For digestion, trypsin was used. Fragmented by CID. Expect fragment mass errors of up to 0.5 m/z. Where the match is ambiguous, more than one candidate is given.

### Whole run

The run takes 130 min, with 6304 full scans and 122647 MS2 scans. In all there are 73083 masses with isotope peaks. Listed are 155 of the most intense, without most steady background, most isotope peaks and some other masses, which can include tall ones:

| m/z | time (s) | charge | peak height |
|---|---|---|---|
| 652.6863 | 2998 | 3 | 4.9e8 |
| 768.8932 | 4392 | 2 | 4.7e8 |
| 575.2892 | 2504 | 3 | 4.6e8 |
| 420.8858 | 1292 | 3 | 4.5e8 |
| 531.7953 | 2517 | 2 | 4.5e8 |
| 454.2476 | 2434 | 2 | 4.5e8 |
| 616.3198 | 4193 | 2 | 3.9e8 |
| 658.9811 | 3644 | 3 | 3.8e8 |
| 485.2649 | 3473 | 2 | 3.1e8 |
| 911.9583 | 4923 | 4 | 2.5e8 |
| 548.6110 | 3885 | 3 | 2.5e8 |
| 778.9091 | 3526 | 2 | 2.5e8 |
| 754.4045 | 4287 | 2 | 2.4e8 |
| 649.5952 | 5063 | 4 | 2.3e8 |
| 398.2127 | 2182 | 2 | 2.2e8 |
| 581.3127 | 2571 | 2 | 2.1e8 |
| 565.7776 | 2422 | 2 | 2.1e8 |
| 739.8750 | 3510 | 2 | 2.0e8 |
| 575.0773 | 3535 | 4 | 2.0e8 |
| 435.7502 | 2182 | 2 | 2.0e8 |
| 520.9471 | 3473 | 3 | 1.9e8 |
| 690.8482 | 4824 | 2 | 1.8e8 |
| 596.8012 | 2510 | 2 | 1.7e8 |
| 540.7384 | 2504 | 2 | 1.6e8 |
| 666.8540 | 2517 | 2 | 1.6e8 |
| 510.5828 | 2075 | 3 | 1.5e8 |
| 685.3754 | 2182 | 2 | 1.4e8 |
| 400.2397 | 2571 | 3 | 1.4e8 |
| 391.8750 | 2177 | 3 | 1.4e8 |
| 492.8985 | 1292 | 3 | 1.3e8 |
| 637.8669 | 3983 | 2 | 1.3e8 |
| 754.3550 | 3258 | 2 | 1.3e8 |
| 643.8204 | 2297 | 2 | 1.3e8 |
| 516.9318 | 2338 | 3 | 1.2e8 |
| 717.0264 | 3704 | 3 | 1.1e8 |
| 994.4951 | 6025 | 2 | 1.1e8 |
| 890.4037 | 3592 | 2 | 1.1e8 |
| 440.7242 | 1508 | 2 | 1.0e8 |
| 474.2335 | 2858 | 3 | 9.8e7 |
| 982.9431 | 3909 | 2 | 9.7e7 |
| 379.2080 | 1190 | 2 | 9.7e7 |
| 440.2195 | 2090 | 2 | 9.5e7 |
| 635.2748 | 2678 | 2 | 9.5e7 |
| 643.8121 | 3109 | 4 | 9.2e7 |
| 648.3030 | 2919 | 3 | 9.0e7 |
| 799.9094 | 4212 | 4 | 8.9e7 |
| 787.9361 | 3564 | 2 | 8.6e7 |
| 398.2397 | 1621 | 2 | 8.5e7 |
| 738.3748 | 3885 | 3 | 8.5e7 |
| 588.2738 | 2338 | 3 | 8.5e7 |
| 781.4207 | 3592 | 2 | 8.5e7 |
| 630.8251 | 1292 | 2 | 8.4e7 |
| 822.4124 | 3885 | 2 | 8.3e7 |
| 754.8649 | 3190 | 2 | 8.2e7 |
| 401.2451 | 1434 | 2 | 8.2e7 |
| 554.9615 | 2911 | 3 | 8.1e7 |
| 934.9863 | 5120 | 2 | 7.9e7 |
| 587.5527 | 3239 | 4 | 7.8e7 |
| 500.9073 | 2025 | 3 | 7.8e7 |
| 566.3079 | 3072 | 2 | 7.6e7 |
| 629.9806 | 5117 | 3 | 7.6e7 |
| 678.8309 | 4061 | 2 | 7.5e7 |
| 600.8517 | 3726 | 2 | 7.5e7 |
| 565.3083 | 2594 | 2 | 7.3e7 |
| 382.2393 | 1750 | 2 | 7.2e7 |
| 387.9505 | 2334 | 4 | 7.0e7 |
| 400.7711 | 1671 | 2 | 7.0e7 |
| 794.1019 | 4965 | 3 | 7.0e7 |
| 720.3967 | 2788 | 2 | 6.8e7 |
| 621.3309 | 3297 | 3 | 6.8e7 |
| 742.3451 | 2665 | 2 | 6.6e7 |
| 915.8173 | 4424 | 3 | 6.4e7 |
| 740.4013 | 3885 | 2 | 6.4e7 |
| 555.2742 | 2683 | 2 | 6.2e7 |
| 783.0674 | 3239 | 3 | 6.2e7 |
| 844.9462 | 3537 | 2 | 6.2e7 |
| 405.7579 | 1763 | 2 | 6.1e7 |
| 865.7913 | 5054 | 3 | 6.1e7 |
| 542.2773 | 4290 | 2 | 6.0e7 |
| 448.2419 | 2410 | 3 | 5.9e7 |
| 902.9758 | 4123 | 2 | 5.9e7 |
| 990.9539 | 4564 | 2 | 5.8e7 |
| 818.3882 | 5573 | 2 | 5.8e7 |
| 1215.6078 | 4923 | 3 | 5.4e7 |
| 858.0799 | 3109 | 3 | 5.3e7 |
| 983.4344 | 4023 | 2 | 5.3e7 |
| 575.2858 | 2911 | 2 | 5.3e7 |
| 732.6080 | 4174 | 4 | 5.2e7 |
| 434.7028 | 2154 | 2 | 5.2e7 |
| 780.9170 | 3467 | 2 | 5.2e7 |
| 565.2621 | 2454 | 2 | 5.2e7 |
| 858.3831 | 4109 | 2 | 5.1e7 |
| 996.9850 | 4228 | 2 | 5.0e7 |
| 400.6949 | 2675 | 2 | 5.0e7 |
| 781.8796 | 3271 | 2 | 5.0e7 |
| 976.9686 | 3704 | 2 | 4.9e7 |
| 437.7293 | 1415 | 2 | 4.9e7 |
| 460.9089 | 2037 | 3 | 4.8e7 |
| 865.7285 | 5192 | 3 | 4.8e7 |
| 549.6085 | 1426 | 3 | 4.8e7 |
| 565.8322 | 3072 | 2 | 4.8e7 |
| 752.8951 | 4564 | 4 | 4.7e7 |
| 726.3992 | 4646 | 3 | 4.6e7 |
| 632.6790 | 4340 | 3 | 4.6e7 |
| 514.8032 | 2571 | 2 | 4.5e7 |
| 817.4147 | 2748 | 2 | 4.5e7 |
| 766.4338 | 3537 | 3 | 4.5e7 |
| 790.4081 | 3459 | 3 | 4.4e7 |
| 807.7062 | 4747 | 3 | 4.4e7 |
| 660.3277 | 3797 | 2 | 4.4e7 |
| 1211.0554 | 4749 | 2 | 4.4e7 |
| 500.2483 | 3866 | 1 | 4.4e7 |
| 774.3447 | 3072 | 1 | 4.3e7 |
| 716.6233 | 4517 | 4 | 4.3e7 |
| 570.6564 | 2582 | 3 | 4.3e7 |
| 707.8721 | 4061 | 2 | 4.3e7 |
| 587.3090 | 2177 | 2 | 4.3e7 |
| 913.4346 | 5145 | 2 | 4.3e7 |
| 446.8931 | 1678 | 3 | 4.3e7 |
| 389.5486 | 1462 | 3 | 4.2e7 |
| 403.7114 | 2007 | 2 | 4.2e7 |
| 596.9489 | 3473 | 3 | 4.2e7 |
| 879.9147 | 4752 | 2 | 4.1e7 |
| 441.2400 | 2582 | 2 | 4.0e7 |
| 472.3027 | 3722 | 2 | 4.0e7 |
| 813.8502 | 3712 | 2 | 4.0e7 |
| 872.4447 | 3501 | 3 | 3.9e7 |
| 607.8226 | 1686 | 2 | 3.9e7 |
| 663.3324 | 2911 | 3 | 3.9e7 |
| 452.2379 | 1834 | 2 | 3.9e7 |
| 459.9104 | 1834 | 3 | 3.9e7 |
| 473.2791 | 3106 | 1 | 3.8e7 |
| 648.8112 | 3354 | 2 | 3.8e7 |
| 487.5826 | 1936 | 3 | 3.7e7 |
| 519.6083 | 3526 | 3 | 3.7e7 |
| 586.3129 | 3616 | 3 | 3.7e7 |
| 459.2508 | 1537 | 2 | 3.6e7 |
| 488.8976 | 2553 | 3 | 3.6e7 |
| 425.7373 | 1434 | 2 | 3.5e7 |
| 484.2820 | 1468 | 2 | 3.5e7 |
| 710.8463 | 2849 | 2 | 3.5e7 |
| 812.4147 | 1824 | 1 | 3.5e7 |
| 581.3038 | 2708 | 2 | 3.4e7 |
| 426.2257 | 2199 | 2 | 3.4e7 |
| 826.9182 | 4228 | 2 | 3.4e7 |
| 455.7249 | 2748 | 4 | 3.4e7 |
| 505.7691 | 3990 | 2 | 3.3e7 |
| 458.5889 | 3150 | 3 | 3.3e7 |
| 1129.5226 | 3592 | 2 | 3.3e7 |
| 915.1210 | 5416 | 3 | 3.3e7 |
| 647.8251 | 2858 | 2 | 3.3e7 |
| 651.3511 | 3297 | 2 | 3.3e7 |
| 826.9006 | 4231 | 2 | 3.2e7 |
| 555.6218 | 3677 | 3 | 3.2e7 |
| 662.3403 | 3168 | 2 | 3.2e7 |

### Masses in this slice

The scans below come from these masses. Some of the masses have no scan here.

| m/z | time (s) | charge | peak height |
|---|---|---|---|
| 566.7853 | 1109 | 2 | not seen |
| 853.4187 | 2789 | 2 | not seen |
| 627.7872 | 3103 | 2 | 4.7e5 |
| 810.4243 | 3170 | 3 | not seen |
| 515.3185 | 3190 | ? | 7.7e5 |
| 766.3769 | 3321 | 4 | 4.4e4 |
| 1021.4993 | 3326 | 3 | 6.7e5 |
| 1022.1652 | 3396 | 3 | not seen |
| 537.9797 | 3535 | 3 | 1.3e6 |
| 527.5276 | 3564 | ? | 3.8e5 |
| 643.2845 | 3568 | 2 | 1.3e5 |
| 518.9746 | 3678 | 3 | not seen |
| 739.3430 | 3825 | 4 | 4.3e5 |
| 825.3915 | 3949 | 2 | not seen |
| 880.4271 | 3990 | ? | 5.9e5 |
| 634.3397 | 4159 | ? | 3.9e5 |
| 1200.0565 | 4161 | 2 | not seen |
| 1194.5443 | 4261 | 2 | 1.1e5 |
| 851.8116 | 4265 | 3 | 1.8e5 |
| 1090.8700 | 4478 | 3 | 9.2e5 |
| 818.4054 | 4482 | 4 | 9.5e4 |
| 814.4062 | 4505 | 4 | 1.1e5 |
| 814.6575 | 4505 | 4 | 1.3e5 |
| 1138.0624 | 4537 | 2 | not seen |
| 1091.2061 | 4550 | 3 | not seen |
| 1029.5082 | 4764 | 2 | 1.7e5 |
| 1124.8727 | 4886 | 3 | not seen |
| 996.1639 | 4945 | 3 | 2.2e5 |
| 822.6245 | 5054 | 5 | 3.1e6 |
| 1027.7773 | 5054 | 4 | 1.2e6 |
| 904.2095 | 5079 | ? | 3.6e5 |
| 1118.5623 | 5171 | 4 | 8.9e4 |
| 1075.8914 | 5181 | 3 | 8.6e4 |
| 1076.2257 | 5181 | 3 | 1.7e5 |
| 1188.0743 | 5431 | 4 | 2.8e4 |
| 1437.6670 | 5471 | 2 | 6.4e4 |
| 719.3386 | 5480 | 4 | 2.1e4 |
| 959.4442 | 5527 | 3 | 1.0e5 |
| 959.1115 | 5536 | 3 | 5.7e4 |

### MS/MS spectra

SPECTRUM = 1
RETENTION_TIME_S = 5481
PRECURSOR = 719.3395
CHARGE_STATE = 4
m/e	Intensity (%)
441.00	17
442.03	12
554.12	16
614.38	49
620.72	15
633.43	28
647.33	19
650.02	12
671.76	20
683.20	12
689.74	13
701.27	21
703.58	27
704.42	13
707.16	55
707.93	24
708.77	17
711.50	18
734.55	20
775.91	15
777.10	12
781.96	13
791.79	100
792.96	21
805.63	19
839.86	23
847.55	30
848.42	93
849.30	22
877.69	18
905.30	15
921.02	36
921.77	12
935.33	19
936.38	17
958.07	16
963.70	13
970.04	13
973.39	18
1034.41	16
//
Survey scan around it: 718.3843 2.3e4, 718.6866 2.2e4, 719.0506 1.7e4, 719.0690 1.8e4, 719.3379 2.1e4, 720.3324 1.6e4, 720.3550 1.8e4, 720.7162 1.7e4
Fragment annotation:
y8	935.33
y9 +V	1034.41
y13^2	805.63
y21^3	877.69
b10^2	633.43
b13^2 +WQN	847.55
b14^2 +F	921.02
Best candidate: IMKPQDFEYIWQNFVEQEEGESK
How sure: 0.60

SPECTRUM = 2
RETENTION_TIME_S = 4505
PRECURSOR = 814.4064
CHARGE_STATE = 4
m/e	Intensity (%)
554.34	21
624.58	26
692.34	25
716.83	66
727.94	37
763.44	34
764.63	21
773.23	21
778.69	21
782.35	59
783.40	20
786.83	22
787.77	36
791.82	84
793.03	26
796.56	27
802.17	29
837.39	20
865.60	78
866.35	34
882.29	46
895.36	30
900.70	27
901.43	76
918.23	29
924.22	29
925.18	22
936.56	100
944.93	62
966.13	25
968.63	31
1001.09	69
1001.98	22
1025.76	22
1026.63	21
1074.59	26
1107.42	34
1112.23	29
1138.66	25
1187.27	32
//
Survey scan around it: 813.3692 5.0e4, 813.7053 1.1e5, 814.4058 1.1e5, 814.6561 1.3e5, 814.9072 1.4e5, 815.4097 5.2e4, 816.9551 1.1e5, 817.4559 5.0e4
Fragment annotation:
y6	782.35
y7 +L	895.36
y15^2	901.43
y16^2 +A	936.56
y17^2 +E	1001.09
y18^2 +F	1074.59
y18^3	716.83
y20^2 +GA	1138.66
y21^2 +P	1187.27
y24^3 +HEL	918.23
y26^3 +GS	966.13
b9	882.29
b12 +PGA	1107.42
b12^2	554.34
b14^2 +FE	692.34
b15^2 +A	727.94
b16^2 +A	763.44
b18^2 +GF	865.60
b22^2	1112.23
b17^2 or y21^3	791.82
y6 13C	783.40
Best candidate: SGTIGSHELPGAFEAAGFHLNEHLYSMIIR
How sure: 0.90

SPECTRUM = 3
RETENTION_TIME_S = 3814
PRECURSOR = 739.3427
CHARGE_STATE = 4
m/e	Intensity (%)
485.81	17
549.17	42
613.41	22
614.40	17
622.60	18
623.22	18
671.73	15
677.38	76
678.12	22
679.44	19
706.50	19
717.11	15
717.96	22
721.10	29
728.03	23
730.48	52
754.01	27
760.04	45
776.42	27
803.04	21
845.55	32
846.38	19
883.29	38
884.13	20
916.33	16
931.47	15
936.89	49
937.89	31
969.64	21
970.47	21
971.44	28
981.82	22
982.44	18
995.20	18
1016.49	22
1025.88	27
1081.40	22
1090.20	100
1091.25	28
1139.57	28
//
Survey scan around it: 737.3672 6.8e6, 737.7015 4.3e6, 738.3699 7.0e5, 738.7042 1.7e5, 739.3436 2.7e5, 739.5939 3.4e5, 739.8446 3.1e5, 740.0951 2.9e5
Fragment annotation:
y4	549.17
y5 +Q	677.38
y6 +V	776.42
b16^2	916.33
b17^2 +M	981.82
b18^2 +S	1025.88
b19^2 +E	1090.20
b20^2 +V	1139.57
b20^3	760.04
b21^3 +Q	803.04
b24^3 +ELC(cam)	936.89
b12-H2O^2 or y13-H2O^2	730.48
b8-NH3 or b18-H2O^2	1016.49
Best candidate: ENYLSEHC(cam)PPLHIPGSMSEVQELC(cam)K
How sure: 0.85

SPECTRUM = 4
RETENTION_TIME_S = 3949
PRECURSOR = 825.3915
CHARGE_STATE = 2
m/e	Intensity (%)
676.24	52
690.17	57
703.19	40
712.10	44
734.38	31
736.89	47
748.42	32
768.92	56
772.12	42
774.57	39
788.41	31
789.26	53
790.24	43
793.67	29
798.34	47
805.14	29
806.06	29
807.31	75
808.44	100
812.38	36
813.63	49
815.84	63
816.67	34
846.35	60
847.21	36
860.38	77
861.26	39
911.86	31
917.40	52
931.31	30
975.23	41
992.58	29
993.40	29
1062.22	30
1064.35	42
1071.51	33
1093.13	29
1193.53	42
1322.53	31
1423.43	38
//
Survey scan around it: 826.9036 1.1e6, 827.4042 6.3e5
Fragment annotation:
y6	676.24
y7 +L	789.26
y8 +A	860.38
y9 +A	931.31
Best candidate: N(deam)LTEEMAALDESVAR
How sure: 0.65

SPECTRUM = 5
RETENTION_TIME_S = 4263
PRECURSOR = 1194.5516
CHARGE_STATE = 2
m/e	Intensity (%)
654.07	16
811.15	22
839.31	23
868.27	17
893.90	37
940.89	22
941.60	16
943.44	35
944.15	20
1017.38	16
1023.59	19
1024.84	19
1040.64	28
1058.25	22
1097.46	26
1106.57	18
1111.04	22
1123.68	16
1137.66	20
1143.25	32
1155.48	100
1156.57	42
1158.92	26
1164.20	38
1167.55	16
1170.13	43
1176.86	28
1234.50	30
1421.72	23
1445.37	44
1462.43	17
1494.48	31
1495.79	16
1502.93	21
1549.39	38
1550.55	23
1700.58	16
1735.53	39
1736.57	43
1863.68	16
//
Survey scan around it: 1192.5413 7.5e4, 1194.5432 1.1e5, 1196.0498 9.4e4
Fragment annotation:
y8	943.44
y10 +PD	1155.48
y12 +C(cam)F	1462.43
y13 +S	1549.39
y14 +W	1735.53
y14^2	868.27
y15 +Q	1863.68
b6	839.31
b11	1445.37
a6	811.15
y9 or a8	1058.25
y10 13C	1156.57
y13 13C	1550.55
y14 13C	1736.57
Best candidate: (pyro)-QYLHQWSC(cam)FPDQNDVIQAR
How sure: 0.90

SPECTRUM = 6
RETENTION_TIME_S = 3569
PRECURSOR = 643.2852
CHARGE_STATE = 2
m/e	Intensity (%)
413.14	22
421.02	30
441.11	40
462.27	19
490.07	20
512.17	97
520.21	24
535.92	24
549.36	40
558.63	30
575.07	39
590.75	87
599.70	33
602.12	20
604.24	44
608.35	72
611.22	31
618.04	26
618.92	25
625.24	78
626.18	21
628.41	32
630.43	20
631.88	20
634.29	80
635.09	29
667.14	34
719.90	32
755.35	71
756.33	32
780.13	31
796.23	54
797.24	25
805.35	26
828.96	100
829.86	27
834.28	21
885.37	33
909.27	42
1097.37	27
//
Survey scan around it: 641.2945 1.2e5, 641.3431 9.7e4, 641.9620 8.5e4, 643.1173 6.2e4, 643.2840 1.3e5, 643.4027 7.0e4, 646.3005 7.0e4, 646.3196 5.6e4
Fragment annotation:
y3 +MDR	421.02
y4 +V	520.21
y5 +M(ox)	667.14
y6 +E	796.23
y7 +I	909.27
y9 +GM	1097.37
y9^2	549.36
y10^2 +T	599.70
b5	490.07
precursor-H2O^2	634.29
y6 13C	797.24
Best candidate: STGMIEM(ox)VMDR
How sure: 0.90
Not ruled out: STGMIEMVM(ox)DR (0.05)
Localization is not certain.

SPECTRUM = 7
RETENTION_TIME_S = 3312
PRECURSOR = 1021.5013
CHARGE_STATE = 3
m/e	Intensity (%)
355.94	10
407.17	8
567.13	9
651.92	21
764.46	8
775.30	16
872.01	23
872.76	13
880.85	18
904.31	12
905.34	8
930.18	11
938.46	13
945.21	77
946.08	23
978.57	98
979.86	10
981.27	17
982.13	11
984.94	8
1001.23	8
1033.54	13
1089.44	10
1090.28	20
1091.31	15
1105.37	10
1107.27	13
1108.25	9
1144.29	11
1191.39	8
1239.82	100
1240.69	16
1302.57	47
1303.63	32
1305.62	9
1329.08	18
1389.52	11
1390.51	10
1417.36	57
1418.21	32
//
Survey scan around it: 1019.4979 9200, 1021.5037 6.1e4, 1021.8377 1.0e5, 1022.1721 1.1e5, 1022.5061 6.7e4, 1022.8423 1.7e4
Fragment annotation:
y3 +FLK	407.17
y7	775.30
y8 +E	904.31
y9 +E	1033.54
y12 +PTA	1302.57
y12^2	651.92
y13 +S	1389.52
y17^2	930.18
y18^2 +P	978.57
y22^2	1191.39
y23^2 +P	1239.82
y26^2 +PEE	1417.36
y26^3	945.21
b10	1107.27
b16^2	880.85
b18^2 +PT	979.86
b21^2 +AEE	1144.29
b25^2	1329.08
b5-H2O	567.13
b10-H2O	1089.44
b10-NH3	1090.28
b14-H2O^2	764.46
y8 13C	905.34
b10-NH3 13C	1091.31
b10 13C	1108.25
y12 13C	1303.63
y13 13C	1390.51
Best candidate: QTPEEPPKEAPPEDQSPTAEEPTGIFLK
How sure: 0.90

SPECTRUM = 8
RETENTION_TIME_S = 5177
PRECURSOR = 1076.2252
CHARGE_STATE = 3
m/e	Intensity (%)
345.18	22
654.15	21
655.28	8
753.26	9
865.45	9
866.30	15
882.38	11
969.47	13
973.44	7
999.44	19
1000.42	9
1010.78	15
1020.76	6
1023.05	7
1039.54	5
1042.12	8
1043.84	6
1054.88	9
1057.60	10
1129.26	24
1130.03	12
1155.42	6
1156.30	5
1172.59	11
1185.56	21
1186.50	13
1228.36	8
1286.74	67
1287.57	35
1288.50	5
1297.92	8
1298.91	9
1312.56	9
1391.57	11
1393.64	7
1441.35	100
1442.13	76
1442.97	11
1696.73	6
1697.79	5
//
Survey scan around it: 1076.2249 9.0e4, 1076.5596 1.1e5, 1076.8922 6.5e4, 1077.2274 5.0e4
Fragment annotation:
y3 +PTK	345.18
y6 +PLV	654.15
y7 +V	753.26
y8 +E	882.38
y9 +S	969.47
y19^2	1020.76
b9	999.44
b11 +GE	1185.56
b18^2	973.44
b19^2 +V	1023.05
b21^2 +LV	1129.26
b22^2 +S	1172.59
b24^2 +EV	1286.74
b26^2 +PL	1391.57
b27^2 +V	1441.35
y8-NH3	865.45
b10-NH3	1039.54
y6 13C	655.28
b9 13C	1000.42
b11 13C	1186.50
Best candidate: VLPENIYGIGEPC(cam)ETSDAVLVSEVPLVPTK with an M+1 precursor
How sure: 0.90

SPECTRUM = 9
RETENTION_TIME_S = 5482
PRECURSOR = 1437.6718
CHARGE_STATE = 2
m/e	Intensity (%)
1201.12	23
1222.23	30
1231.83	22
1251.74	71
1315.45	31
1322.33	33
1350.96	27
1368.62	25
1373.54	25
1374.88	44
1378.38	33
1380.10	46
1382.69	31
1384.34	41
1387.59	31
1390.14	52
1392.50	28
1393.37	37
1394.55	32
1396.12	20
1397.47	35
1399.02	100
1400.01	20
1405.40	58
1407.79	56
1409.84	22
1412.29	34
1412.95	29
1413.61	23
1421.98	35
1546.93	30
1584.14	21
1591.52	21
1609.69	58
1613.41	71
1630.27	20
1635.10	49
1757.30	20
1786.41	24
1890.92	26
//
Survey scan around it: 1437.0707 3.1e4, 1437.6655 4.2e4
Fragment annotation:
y13	1609.69
y20^2	1251.74
Best candidate: IMKPQDFEYIWQNFVEQEEGESK
How sure: 0.60

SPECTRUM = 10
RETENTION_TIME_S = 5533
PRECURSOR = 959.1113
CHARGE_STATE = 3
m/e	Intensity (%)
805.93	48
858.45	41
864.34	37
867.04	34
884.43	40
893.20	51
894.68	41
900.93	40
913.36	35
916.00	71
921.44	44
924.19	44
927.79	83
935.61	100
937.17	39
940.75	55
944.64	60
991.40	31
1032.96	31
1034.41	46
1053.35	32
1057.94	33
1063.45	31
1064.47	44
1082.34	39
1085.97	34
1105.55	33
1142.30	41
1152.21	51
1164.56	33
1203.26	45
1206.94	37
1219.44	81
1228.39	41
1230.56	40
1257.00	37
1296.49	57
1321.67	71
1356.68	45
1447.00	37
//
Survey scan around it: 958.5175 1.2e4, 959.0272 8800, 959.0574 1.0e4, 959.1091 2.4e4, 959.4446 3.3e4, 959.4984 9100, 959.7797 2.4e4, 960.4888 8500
Fragment annotation:
y9	1034.41
y11 +N(deam)F	1296.49
y13^2 +WQ	805.93
y17^2	1082.34
b19^2	1228.39
b20^2 +G	1257.00
b21^2 +E	1321.67
b14^2 or y22^3	921.44
Best candidate: IMKPQDFEYIWQN(deam)FVEQEEGESK
How sure: 0.65
Not ruled out: IMKPQDFEYIWQ(deam)NFVEQEEGESK (0.15)
Localization is not certain.

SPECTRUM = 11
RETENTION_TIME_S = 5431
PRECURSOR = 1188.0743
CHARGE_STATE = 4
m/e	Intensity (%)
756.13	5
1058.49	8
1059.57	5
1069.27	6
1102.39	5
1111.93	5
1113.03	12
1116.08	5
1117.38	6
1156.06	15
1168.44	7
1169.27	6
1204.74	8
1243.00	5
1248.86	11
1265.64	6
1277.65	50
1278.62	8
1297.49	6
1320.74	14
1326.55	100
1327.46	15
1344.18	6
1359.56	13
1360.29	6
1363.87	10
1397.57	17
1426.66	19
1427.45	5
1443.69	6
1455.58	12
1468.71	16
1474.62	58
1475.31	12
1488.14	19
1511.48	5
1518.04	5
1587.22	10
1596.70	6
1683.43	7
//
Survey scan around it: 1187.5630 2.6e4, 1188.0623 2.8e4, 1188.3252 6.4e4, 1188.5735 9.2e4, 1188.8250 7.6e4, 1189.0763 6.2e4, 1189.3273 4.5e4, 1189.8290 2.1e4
Fragment annotation:
y8	1069.27
y9 +S	1156.06
b12	1475.31
b18^2	1113.03
b22^2	1363.87
b11-H2O	1360.29
y12 or b24^2	1455.58
Best candidate: TVKEFC(cam)QQEVEPMC(cam)KESDHIHIIALAQALSVSIQVEYM(ox)DR with an M+1 precursor
How sure: 0.30
Not ruled out: TVKEFC(cam)QQEVEPM(ox)C(cam)KESDHIHIIALAQALSVSIQVEYMDR with an M+1 precursor (0.15)
Localization is not certain.

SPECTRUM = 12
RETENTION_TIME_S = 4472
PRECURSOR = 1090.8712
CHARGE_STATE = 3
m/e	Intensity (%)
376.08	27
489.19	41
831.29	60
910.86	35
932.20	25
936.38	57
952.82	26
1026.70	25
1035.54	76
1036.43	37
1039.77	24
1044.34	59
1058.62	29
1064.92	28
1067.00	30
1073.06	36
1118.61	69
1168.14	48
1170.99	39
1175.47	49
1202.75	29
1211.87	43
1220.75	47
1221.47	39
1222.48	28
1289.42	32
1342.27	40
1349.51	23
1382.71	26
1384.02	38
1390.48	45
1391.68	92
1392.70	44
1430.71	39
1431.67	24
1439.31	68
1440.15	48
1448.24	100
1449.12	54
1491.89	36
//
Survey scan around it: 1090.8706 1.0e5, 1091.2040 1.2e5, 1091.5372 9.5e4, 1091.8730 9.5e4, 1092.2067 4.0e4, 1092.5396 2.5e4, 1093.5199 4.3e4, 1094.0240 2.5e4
Fragment annotation:
y3 +SNR	376.08
y4 +I	489.19
y7 +NEV	831.29
y9 +NV	1044.34
y10 +M	1175.47
y11 +N	1289.42
y12 +T	1390.48
y17^2	910.86
y20^2 +WQT	1118.61
y21^2 +V	1168.14
b8	936.38
b9 +V	1035.54
b10 +W	1221.47
b11 +Q	1349.51
b21^2	1170.99
b22^2 +V	1220.75
b24^2 +NE	1342.27
b25^2 +V	1391.68
b26^2 +I	1448.24
b27^2 +S	1491.89
b25-H2O^2	1382.71
b17-H2O^2 or b17-NH3^2	932.20
y18-NH3^2 or y18-H2O^2	952.82
b19-H2O^2 or b19-NH3^2	1039.77
b9 13C	1036.43
b10 13C	1222.48
Best candidate: LNDHFPLVVWQTGSGTQTNMNVNEVISNR
How sure: 0.99

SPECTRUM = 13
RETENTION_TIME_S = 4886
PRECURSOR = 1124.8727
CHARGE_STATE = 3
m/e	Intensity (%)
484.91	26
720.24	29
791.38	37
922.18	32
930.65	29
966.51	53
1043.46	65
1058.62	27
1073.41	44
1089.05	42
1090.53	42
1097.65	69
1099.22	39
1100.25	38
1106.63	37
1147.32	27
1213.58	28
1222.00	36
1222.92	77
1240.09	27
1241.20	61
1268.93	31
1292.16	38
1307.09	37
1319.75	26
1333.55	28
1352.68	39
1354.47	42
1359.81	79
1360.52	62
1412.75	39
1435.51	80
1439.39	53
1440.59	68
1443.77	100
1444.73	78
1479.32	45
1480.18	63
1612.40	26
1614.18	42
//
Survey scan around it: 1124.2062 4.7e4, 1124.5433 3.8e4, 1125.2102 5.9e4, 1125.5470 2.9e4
Fragment annotation:
y9	922.18
y23^3	720.24
b12	1213.58
b27^2	1268.93
b28^2 +T	1319.75
Best candidate: SISIPGQDSSLQLTC(cam)KGGGTSSGGSSSTNSLTGSR with an M+1 precursor
How sure: 0.40
Not ruled out: QKHTEVLFC(cam)YEQFDELTM(ox)LHLREFDK (0.10); MAAPSPSGGGGSGGGGGTPGPIGPPASGHPAVSSMQGKR with an M+2 precursor (0.05)
More than one sequence is compatible with the scan.

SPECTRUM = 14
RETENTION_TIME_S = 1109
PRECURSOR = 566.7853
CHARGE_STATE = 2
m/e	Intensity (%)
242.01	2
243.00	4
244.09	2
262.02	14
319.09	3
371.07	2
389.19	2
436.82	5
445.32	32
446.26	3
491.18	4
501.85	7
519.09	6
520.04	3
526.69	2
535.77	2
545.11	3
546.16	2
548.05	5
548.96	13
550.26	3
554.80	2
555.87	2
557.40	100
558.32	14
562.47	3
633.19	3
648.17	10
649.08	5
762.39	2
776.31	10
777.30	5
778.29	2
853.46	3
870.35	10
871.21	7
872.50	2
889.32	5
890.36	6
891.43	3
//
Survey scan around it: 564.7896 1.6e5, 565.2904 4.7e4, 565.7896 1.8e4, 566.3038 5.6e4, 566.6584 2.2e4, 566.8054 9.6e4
Fragment annotation:
y2 +SR	262.02
y3 +G	319.09
y5 +AT	491.18
y7 +AA	633.19
y8 +E	762.39
y9 +Q	890.36
y9^2	445.32
b2 +LQ(deam)	243.00
b3 +Q	371.07
y6-NH3	545.11
precursor-H2O^2	557.40
y9 13C	891.43
Best candidate: LQ(deam)QEAAATGSR
How sure: 0.90
Not ruled out: LQQ(deam)EAAATGSR (0.05)
Localization is not certain.

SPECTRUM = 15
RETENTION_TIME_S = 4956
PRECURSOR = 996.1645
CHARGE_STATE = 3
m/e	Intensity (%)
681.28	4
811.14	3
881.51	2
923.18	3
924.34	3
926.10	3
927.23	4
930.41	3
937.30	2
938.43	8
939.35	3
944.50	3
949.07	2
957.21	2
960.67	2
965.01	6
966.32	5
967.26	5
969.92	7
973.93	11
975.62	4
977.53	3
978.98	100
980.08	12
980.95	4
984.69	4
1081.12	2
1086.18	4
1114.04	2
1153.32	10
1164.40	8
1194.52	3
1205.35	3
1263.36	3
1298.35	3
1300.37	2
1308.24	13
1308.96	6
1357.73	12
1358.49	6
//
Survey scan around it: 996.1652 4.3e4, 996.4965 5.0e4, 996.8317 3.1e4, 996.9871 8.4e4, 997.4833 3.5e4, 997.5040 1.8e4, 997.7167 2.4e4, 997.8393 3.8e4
Fragment annotation: no ion series assigned
Best candidate: unassigned

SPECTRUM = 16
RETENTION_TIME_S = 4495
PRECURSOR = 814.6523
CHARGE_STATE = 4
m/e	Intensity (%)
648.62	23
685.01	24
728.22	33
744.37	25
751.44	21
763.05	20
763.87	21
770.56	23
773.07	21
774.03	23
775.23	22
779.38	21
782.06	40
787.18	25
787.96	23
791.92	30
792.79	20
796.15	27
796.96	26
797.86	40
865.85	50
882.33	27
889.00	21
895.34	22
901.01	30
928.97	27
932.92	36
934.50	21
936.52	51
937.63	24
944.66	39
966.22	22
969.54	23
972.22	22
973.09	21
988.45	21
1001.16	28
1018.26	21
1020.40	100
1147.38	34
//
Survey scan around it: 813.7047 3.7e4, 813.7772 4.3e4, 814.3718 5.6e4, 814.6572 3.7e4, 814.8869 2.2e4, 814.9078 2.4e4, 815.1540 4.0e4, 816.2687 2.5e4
Fragment annotation: no ion series assigned
Best candidate: not identified

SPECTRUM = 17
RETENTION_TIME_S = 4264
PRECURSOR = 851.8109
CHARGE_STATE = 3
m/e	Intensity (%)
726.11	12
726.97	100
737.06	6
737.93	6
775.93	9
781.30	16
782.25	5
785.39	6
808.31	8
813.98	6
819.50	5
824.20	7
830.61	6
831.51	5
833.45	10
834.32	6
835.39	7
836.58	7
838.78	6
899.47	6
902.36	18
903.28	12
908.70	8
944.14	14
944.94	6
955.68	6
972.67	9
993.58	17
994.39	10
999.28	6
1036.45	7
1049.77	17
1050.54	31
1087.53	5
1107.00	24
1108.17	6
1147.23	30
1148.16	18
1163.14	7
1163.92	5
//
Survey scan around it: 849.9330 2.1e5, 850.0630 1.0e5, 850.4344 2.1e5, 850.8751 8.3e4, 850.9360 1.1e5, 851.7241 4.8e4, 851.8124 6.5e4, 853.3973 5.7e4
Fragment annotation:
y8	902.36
y10 +GK	1087.53
y17^2	908.70
y18^2 +A	944.14
y19^2 +V	993.58
y20^2 +I	1050.54
y21^2 +I	1107.00
y22^2 +I	1163.14
y22^3	775.93
b21^3	726.97
b22^2 +D	1147.23
b19-H2O^2	972.67
y8 13C	903.28
Best candidate: LNIIIVAEGAIDKN(deam)GKPITSEDIK with an M+1 precursor
How sure: 0.90

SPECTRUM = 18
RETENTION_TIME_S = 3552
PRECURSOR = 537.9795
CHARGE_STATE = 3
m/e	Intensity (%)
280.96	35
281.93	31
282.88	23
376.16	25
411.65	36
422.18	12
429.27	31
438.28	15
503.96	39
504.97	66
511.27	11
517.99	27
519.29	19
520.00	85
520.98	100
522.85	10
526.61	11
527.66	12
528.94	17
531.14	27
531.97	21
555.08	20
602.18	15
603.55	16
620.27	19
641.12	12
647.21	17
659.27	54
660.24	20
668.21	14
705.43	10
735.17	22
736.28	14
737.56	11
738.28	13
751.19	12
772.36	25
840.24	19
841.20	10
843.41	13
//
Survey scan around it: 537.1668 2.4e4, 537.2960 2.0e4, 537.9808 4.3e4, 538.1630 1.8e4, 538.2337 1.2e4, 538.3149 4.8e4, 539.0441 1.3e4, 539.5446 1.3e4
Fragment annotation:
y5	602.18
y6 +G	659.27
y7 +L	772.36
y8 +A	843.41
y8^2	422.18
y14^2	738.28
b5	555.08
b6 +L	668.21
b8 +TA	840.24
b7-H2O	751.19
b7-H2O^2	376.16
b8-H2O^2	411.65
y6 13C	660.24
b8 13C	841.20
Best candidate: HGC(cam)TVLTALGTILKK
How sure: 0.99

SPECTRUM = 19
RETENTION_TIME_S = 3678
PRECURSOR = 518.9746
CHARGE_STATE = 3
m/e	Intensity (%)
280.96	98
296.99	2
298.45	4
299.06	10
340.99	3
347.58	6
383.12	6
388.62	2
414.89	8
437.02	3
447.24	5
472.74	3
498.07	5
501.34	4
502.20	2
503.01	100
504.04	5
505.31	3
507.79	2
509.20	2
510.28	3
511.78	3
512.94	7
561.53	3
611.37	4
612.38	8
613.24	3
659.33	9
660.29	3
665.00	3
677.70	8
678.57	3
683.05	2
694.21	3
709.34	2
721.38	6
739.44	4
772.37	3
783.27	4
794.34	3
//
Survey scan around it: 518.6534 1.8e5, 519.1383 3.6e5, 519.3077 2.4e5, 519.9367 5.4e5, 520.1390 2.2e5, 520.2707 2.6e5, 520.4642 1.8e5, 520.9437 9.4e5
Compared with scan 18, the neutral mass is about 57.01 Da lighter. Recurring here: scan 18's y6 and y7. Moved by the same mass: that scan's b5 to 498.07, b6 to 611.37, b8 to 783.27.
Fragment annotation:
y4	501.34
y6 +GT	659.33
y7 +L	772.37
b5	498.07
b6 +L	611.37
b8 +TA	783.27
y6 13C	660.29
Best candidate: HGCTVLTALGTILKK
How sure: 0.75

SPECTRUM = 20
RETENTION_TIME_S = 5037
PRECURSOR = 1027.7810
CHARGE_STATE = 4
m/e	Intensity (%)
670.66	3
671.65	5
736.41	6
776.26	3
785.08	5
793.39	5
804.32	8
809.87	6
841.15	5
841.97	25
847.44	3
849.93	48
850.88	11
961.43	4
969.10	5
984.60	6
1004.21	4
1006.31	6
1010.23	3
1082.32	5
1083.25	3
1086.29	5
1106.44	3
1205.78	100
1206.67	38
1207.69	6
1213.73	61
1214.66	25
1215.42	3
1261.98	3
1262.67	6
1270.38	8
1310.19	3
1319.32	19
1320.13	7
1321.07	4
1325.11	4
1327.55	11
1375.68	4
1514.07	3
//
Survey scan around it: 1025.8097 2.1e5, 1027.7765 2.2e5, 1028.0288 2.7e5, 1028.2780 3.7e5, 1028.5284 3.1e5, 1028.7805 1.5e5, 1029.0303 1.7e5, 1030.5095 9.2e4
Fragment annotation:
y11	1327.55
y19^2	1106.44
y21^2 +PT	1205.78
y22^3 +L	841.97
y23^2 +N	1319.32
y24^2 +L	1375.68
b10	1082.32
b13^2 +M(ox)EL	736.41
b14^2 +N	793.39
b15^2 +L	849.93
b10 13C	1083.25
Best candidate: HLEGMSDQAIM(ox)ELNLPTGIPIVYELDQNLKPTKPMR
How sure: 0.50
Not ruled out: HLEGM(ox)SDQAIMELNLPTGIPIVYELDQNLKPTKPMR (0.35)
Localization is not certain.

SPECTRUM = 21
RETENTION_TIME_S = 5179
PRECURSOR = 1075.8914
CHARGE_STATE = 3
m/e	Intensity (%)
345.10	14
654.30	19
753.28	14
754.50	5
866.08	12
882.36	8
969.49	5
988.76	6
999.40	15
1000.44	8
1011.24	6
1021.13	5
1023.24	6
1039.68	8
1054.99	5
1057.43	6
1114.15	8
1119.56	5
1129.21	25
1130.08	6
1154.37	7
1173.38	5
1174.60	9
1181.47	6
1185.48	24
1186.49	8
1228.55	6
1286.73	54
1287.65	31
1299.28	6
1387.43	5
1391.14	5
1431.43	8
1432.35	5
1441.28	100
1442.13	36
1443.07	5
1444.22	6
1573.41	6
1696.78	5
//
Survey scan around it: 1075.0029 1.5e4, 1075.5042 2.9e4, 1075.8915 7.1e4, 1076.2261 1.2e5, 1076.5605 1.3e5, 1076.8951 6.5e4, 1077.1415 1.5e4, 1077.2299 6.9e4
Fragment annotation:
y3 +PTK	345.10
y6 +PLV	654.30
y7 +V	753.28
y8 +E	882.36
y9 +S	969.49
y11 +LV	1181.47
y19^2	1021.13
y21^2 +GE	1114.15
b9	999.40
b11 +GE	1185.48
b21^2	1129.21
b24^2 +SEV	1286.73
b27^2 +PLV	1441.28
b9 13C	1000.44
b11 13C	1186.49
Best candidate: VLPENIYGIGEPC(cam)ETSDAVLVSEVPLVPTK
How sure: 0.90

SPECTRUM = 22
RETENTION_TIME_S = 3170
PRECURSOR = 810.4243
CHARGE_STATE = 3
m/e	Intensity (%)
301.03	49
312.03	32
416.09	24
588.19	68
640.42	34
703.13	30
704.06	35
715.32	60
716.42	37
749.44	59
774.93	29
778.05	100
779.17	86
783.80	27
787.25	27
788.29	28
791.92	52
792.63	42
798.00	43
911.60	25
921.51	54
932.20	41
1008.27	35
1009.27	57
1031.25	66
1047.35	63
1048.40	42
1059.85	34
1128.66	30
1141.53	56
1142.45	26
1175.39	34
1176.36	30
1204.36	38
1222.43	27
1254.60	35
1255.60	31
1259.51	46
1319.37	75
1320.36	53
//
Fragment annotation:
y2 +HR	312.03
y4 +FE	588.19
y5 +D	703.13
y7 +QT	932.20
y8 +D	1047.35
y9 +K	1175.39
b6	715.32
b8 +PV	911.60
b10 +TE	1141.53
b11 +L	1254.60
b13^2 +KD	749.44
b16^2 +QTD	921.51
b18^2 +FE	1059.85
y6-NH3	787.25
y8 13C	1048.40
b10 13C	1142.45
y9 13C	1176.36
b11 13C	1255.60
Best candidate: RALVFQPVTELKDQTDFEHR
How sure: 0.90

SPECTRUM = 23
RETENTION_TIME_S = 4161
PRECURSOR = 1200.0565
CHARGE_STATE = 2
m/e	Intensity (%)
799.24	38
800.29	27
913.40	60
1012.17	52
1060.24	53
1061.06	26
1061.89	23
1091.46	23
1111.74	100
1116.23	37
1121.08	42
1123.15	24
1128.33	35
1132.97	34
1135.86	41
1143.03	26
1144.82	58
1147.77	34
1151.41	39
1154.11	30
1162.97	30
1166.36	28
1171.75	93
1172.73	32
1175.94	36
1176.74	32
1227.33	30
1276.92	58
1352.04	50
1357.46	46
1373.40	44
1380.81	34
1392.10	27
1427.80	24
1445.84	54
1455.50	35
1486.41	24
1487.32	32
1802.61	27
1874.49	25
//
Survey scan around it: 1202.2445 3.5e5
Fragment annotation:
y7	799.24
y8 +N	913.40
y10 +QW	1227.33
y12 +VE	1455.50
b14	1486.41
y15 or b17	1802.61
Best candidate: AALAQAADCEVEQWNSDDPIPR
How sure: 0.60

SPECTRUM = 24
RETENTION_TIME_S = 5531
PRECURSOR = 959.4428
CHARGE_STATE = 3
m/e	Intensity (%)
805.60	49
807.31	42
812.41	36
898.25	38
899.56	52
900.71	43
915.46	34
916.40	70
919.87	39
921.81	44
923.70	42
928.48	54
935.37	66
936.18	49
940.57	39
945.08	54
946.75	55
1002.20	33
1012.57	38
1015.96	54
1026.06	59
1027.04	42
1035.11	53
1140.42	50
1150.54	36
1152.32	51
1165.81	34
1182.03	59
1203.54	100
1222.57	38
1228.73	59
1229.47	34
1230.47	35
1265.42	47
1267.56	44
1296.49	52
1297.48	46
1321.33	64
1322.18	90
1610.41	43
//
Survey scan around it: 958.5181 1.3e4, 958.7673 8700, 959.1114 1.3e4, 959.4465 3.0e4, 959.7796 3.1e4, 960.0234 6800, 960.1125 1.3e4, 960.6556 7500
Fragment annotation:
y7	807.31
y11	1296.49
y13 +WQ	1610.41
y13^2	805.60
y19^2	1203.54
b9	1152.32
b10 +I	1265.42
b19^2	1228.73
b21^2 +GE	1321.33
y9 or b16^2	1035.11
y11 13C	1297.48
Best candidate: IMKPQDFEYIWQNFVEQ(deam)EEGESK with an M+1 precursor
How sure: 0.85

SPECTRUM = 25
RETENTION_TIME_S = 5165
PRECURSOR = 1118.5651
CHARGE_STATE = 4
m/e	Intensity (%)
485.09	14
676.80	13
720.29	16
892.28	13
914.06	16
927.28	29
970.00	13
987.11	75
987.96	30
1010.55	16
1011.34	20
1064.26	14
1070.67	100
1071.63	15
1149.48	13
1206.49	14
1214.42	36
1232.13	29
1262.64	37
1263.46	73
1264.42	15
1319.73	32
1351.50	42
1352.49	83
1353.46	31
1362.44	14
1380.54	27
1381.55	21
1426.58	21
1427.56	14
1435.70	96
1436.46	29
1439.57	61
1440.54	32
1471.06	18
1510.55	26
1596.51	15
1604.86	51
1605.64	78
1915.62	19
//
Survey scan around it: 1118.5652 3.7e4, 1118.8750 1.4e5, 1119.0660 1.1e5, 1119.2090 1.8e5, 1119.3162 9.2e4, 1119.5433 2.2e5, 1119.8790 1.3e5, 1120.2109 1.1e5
Fragment annotation:
y4	485.09
y17^2	970.00
y21^2	1263.46
y22^2 +I	1319.73
y27^2	1605.64
y27^3	1070.67
b10	1149.48
b11 +L	1262.64
y27-H2O^2	1596.51
Best candidate: IIQEEKLPVVLPEDTEIYMYEASEETVIEEEHVTLPQK
How sure: 0.60

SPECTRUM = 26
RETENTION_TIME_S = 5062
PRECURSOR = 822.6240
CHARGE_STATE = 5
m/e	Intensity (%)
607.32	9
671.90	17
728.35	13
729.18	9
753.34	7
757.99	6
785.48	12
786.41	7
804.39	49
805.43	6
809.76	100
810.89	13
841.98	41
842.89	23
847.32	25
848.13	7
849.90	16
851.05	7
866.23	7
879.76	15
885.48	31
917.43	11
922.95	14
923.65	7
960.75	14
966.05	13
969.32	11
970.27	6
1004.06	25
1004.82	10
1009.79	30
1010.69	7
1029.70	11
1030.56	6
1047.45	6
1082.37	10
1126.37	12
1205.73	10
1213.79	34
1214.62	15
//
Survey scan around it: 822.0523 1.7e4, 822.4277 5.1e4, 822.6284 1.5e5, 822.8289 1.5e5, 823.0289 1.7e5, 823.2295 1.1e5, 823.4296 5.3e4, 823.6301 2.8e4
Fragment annotation:
y17^2	1029.70
y21^2	1213.79
y21^3	809.76
y22^3 +L	847.32
y23^3 +N	885.48
y24^3 +L	922.95
y25^3 +E	966.05
y26^3 +M	1009.79
y27^3 +I	1047.45
b10	1082.37
b11^2 +M	607.32
b12^2 +E	671.90
b14^2 +LN	785.48
b15^2 +L	841.98
b13^2 or y6-NH3	728.35
b9 or b18^2	969.32
Best candidate: HLEGMSDQAIMELNLPTGIPIVYELDQNLKPTKPM(ox)R with an M+1 precursor
How sure: 0.60
Not ruled out: HLEGMSDQAIMELNLPTGIPIVYELDQN(deam)LKPTKPM(ox)R (0.05)

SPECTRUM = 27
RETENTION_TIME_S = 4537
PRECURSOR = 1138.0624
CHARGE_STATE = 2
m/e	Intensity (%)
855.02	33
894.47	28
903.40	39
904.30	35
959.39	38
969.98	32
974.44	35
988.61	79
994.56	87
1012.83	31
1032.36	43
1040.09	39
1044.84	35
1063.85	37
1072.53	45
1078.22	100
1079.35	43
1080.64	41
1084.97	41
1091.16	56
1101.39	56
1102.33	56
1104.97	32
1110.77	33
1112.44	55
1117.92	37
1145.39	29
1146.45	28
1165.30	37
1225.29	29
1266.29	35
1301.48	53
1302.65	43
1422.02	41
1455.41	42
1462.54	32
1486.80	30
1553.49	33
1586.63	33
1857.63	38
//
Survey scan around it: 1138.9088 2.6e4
Fragment annotation:
y9	903.40
y10 +E	1032.36
y11 +L	1145.39
y13 +GV	1301.48
b9	974.44
b18	1857.63
b12-H2O	1225.29
y16 or b15	1586.63
y13 13C	1302.65
Best candidate: SLETEEGDLGVLEVDTGIAEAK
How sure: 0.90

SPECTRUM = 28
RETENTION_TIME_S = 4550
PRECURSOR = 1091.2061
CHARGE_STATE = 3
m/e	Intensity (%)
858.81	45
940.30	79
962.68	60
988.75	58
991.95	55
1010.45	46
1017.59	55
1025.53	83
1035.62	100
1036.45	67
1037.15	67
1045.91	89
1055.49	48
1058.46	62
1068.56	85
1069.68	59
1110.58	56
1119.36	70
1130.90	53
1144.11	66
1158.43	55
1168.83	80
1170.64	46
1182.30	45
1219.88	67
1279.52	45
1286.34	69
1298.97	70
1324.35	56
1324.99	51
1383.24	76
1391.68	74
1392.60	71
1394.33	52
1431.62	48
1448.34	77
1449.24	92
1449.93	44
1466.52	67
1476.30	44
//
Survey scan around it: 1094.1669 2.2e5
Fragment annotation: no ion series assigned
Best candidate: unidentified

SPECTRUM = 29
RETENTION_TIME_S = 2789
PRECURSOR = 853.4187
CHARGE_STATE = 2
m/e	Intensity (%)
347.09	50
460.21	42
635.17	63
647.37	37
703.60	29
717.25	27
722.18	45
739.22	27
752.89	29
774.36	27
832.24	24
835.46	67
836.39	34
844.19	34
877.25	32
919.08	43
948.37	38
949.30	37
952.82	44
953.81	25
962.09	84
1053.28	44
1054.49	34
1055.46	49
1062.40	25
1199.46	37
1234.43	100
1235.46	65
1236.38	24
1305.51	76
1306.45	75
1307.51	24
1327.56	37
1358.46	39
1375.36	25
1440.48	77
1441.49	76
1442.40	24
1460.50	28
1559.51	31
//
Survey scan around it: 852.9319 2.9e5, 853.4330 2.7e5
Fragment annotation: no ion series assigned
Best candidate: unidentified

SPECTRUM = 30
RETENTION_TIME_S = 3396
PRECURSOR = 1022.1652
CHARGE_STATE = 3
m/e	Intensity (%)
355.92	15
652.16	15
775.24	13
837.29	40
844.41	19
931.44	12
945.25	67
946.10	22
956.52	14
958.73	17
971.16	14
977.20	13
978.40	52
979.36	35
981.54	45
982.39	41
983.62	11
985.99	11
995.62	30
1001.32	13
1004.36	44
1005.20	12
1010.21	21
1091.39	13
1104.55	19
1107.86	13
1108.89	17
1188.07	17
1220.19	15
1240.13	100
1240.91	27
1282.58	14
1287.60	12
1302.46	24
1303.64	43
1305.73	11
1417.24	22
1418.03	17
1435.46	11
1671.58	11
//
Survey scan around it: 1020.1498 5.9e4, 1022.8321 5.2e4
Fragment annotation:
y7	775.24
y10 +AEE	1104.55
y12 +PT	1302.46
y12^2	652.16
y23^2	1240.13
Best candidate: QTPEEPPKEAPPEDQ(deam)SPTAEEPTGIFLK with an M+1 precursor
How sure: 0.40
Not ruled out: Q(deam)TPEEPPKEAPPEDQSPTAEEPTGIFLK with an M+1 precursor (0.15)

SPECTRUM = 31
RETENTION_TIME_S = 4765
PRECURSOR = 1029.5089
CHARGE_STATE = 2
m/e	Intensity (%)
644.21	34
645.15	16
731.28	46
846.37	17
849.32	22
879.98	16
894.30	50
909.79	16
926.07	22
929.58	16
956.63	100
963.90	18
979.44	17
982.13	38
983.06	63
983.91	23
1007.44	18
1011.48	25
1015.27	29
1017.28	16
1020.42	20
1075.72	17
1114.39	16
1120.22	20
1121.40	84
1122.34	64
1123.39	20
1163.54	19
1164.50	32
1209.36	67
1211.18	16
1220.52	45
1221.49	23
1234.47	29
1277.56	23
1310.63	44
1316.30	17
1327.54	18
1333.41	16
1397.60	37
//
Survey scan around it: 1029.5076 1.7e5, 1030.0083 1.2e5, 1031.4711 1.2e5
Fragment annotation:
y6	644.21
y7 +S	731.28
y8 +Y	894.30
y9 +I	1007.44
y10 +N	1121.40
y11 +L	1234.47
y12 +Y	1397.60
y16^2	929.58
b10	1164.50
b11 +Y	1327.54
precursor-H2O^2	1020.42
y6 13C	645.15
y10 13C	1122.34
Best candidate: ISEDCLYLNIYSPADLTK
How sure: 0.90

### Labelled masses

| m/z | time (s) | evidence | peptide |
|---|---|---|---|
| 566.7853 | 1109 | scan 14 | LQ(deam)QEAAATGSR (site uncertain) |
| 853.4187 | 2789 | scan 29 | not assigned |
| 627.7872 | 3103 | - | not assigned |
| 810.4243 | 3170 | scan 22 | RALVFQPVTELKDQTDFEHR |
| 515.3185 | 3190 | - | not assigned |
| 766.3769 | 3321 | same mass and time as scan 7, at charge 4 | QTPEEPPKEAPPEDQSPTAEEPTGIFLK |
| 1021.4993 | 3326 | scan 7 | QTPEEPPKEAPPEDQSPTAEEPTGIFLK |
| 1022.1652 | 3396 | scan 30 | QTPEEPPKEAPPEDQ(deam)SPTAEEPTGIFLK with an M+1 precursor (only a guess) |
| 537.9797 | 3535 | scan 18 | HGC(cam)TVLTALGTILKK |
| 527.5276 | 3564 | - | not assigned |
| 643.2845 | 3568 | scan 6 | STGMIEM(ox)VMDR (site uncertain) |
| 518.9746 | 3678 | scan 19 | HGCTVLTALGTILKK (uncertain) |
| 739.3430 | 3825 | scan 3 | ENYLSEHC(cam)PPLHIPGSMSEVQELC(cam)K |
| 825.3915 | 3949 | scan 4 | N(deam)LTEEMAALDESVAR (uncertain) |
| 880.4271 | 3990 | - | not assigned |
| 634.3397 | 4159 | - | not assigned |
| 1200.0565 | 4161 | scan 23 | AALAQAADCEVEQWNSDDPIPR (uncertain) |
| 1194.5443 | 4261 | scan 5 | (pyro)-QYLHQWSC(cam)FPDQNDVIQAR |
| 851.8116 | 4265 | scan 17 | LNIIIVAEGAIDKN(deam)GKPITSEDIK with an M+1 precursor |
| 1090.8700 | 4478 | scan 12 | LNDHFPLVVWQTGSGTQTNMNVNEVISNR |
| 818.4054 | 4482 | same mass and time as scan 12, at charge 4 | LNDHFPLVVWQTGSGTQTNMNVNEVISNR |
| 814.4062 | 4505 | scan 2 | SGTIGSHELPGAFEAAGFHLNEHLYSMIIR |
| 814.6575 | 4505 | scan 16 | not assigned |
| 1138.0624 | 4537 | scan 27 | SLETEEGDLGVLEVDTGIAEAK |
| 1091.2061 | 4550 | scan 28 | not assigned |
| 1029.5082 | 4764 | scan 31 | ISEDCLYLNIYSPADLTK |
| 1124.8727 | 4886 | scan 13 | SISIPGQDSSLQLTC(cam)KGGGTSSGGSSSTNSLTGSR with an M+1 precursor (only a guess) |
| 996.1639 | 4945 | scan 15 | not assigned |
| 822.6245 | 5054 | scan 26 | HLEGMSDQAIMELNLPTGIPIVYELDQNLKPTKPM(ox)R with an M+1 precursor (uncertain) |
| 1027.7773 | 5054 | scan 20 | HLEGMSDQAIM(ox)ELNLPTGIPIVYELDQNLKPTKPMR (site uncertain) |
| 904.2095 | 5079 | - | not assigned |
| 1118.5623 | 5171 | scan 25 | IIQEEKLPVVLPEDTEIYMYEASEETVIEEEHVTLPQK (uncertain) |
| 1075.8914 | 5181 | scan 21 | VLPENIYGIGEPC(cam)ETSDAVLVSEVPLVPTK |
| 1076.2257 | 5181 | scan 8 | VLPENIYGIGEPC(cam)ETSDAVLVSEVPLVPTK with an M+1 precursor |
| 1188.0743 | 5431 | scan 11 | TVKEFC(cam)QQEVEPMC(cam)KESDHIHIIALAQALSVSIQVEYM(ox)DR with an M+1 precursor (only a guess) |
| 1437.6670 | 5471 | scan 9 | IMKPQDFEYIWQNFVEQEEGESK (uncertain) |
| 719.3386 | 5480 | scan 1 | IMKPQDFEYIWQNFVEQEEGESK (uncertain) |
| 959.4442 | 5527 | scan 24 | IMKPQDFEYIWQNFVEQ(deam)EEGESK with an M+1 precursor |
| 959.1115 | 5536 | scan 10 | IMKPQDFEYIWQN(deam)FVEQEEGESK (uncertain) |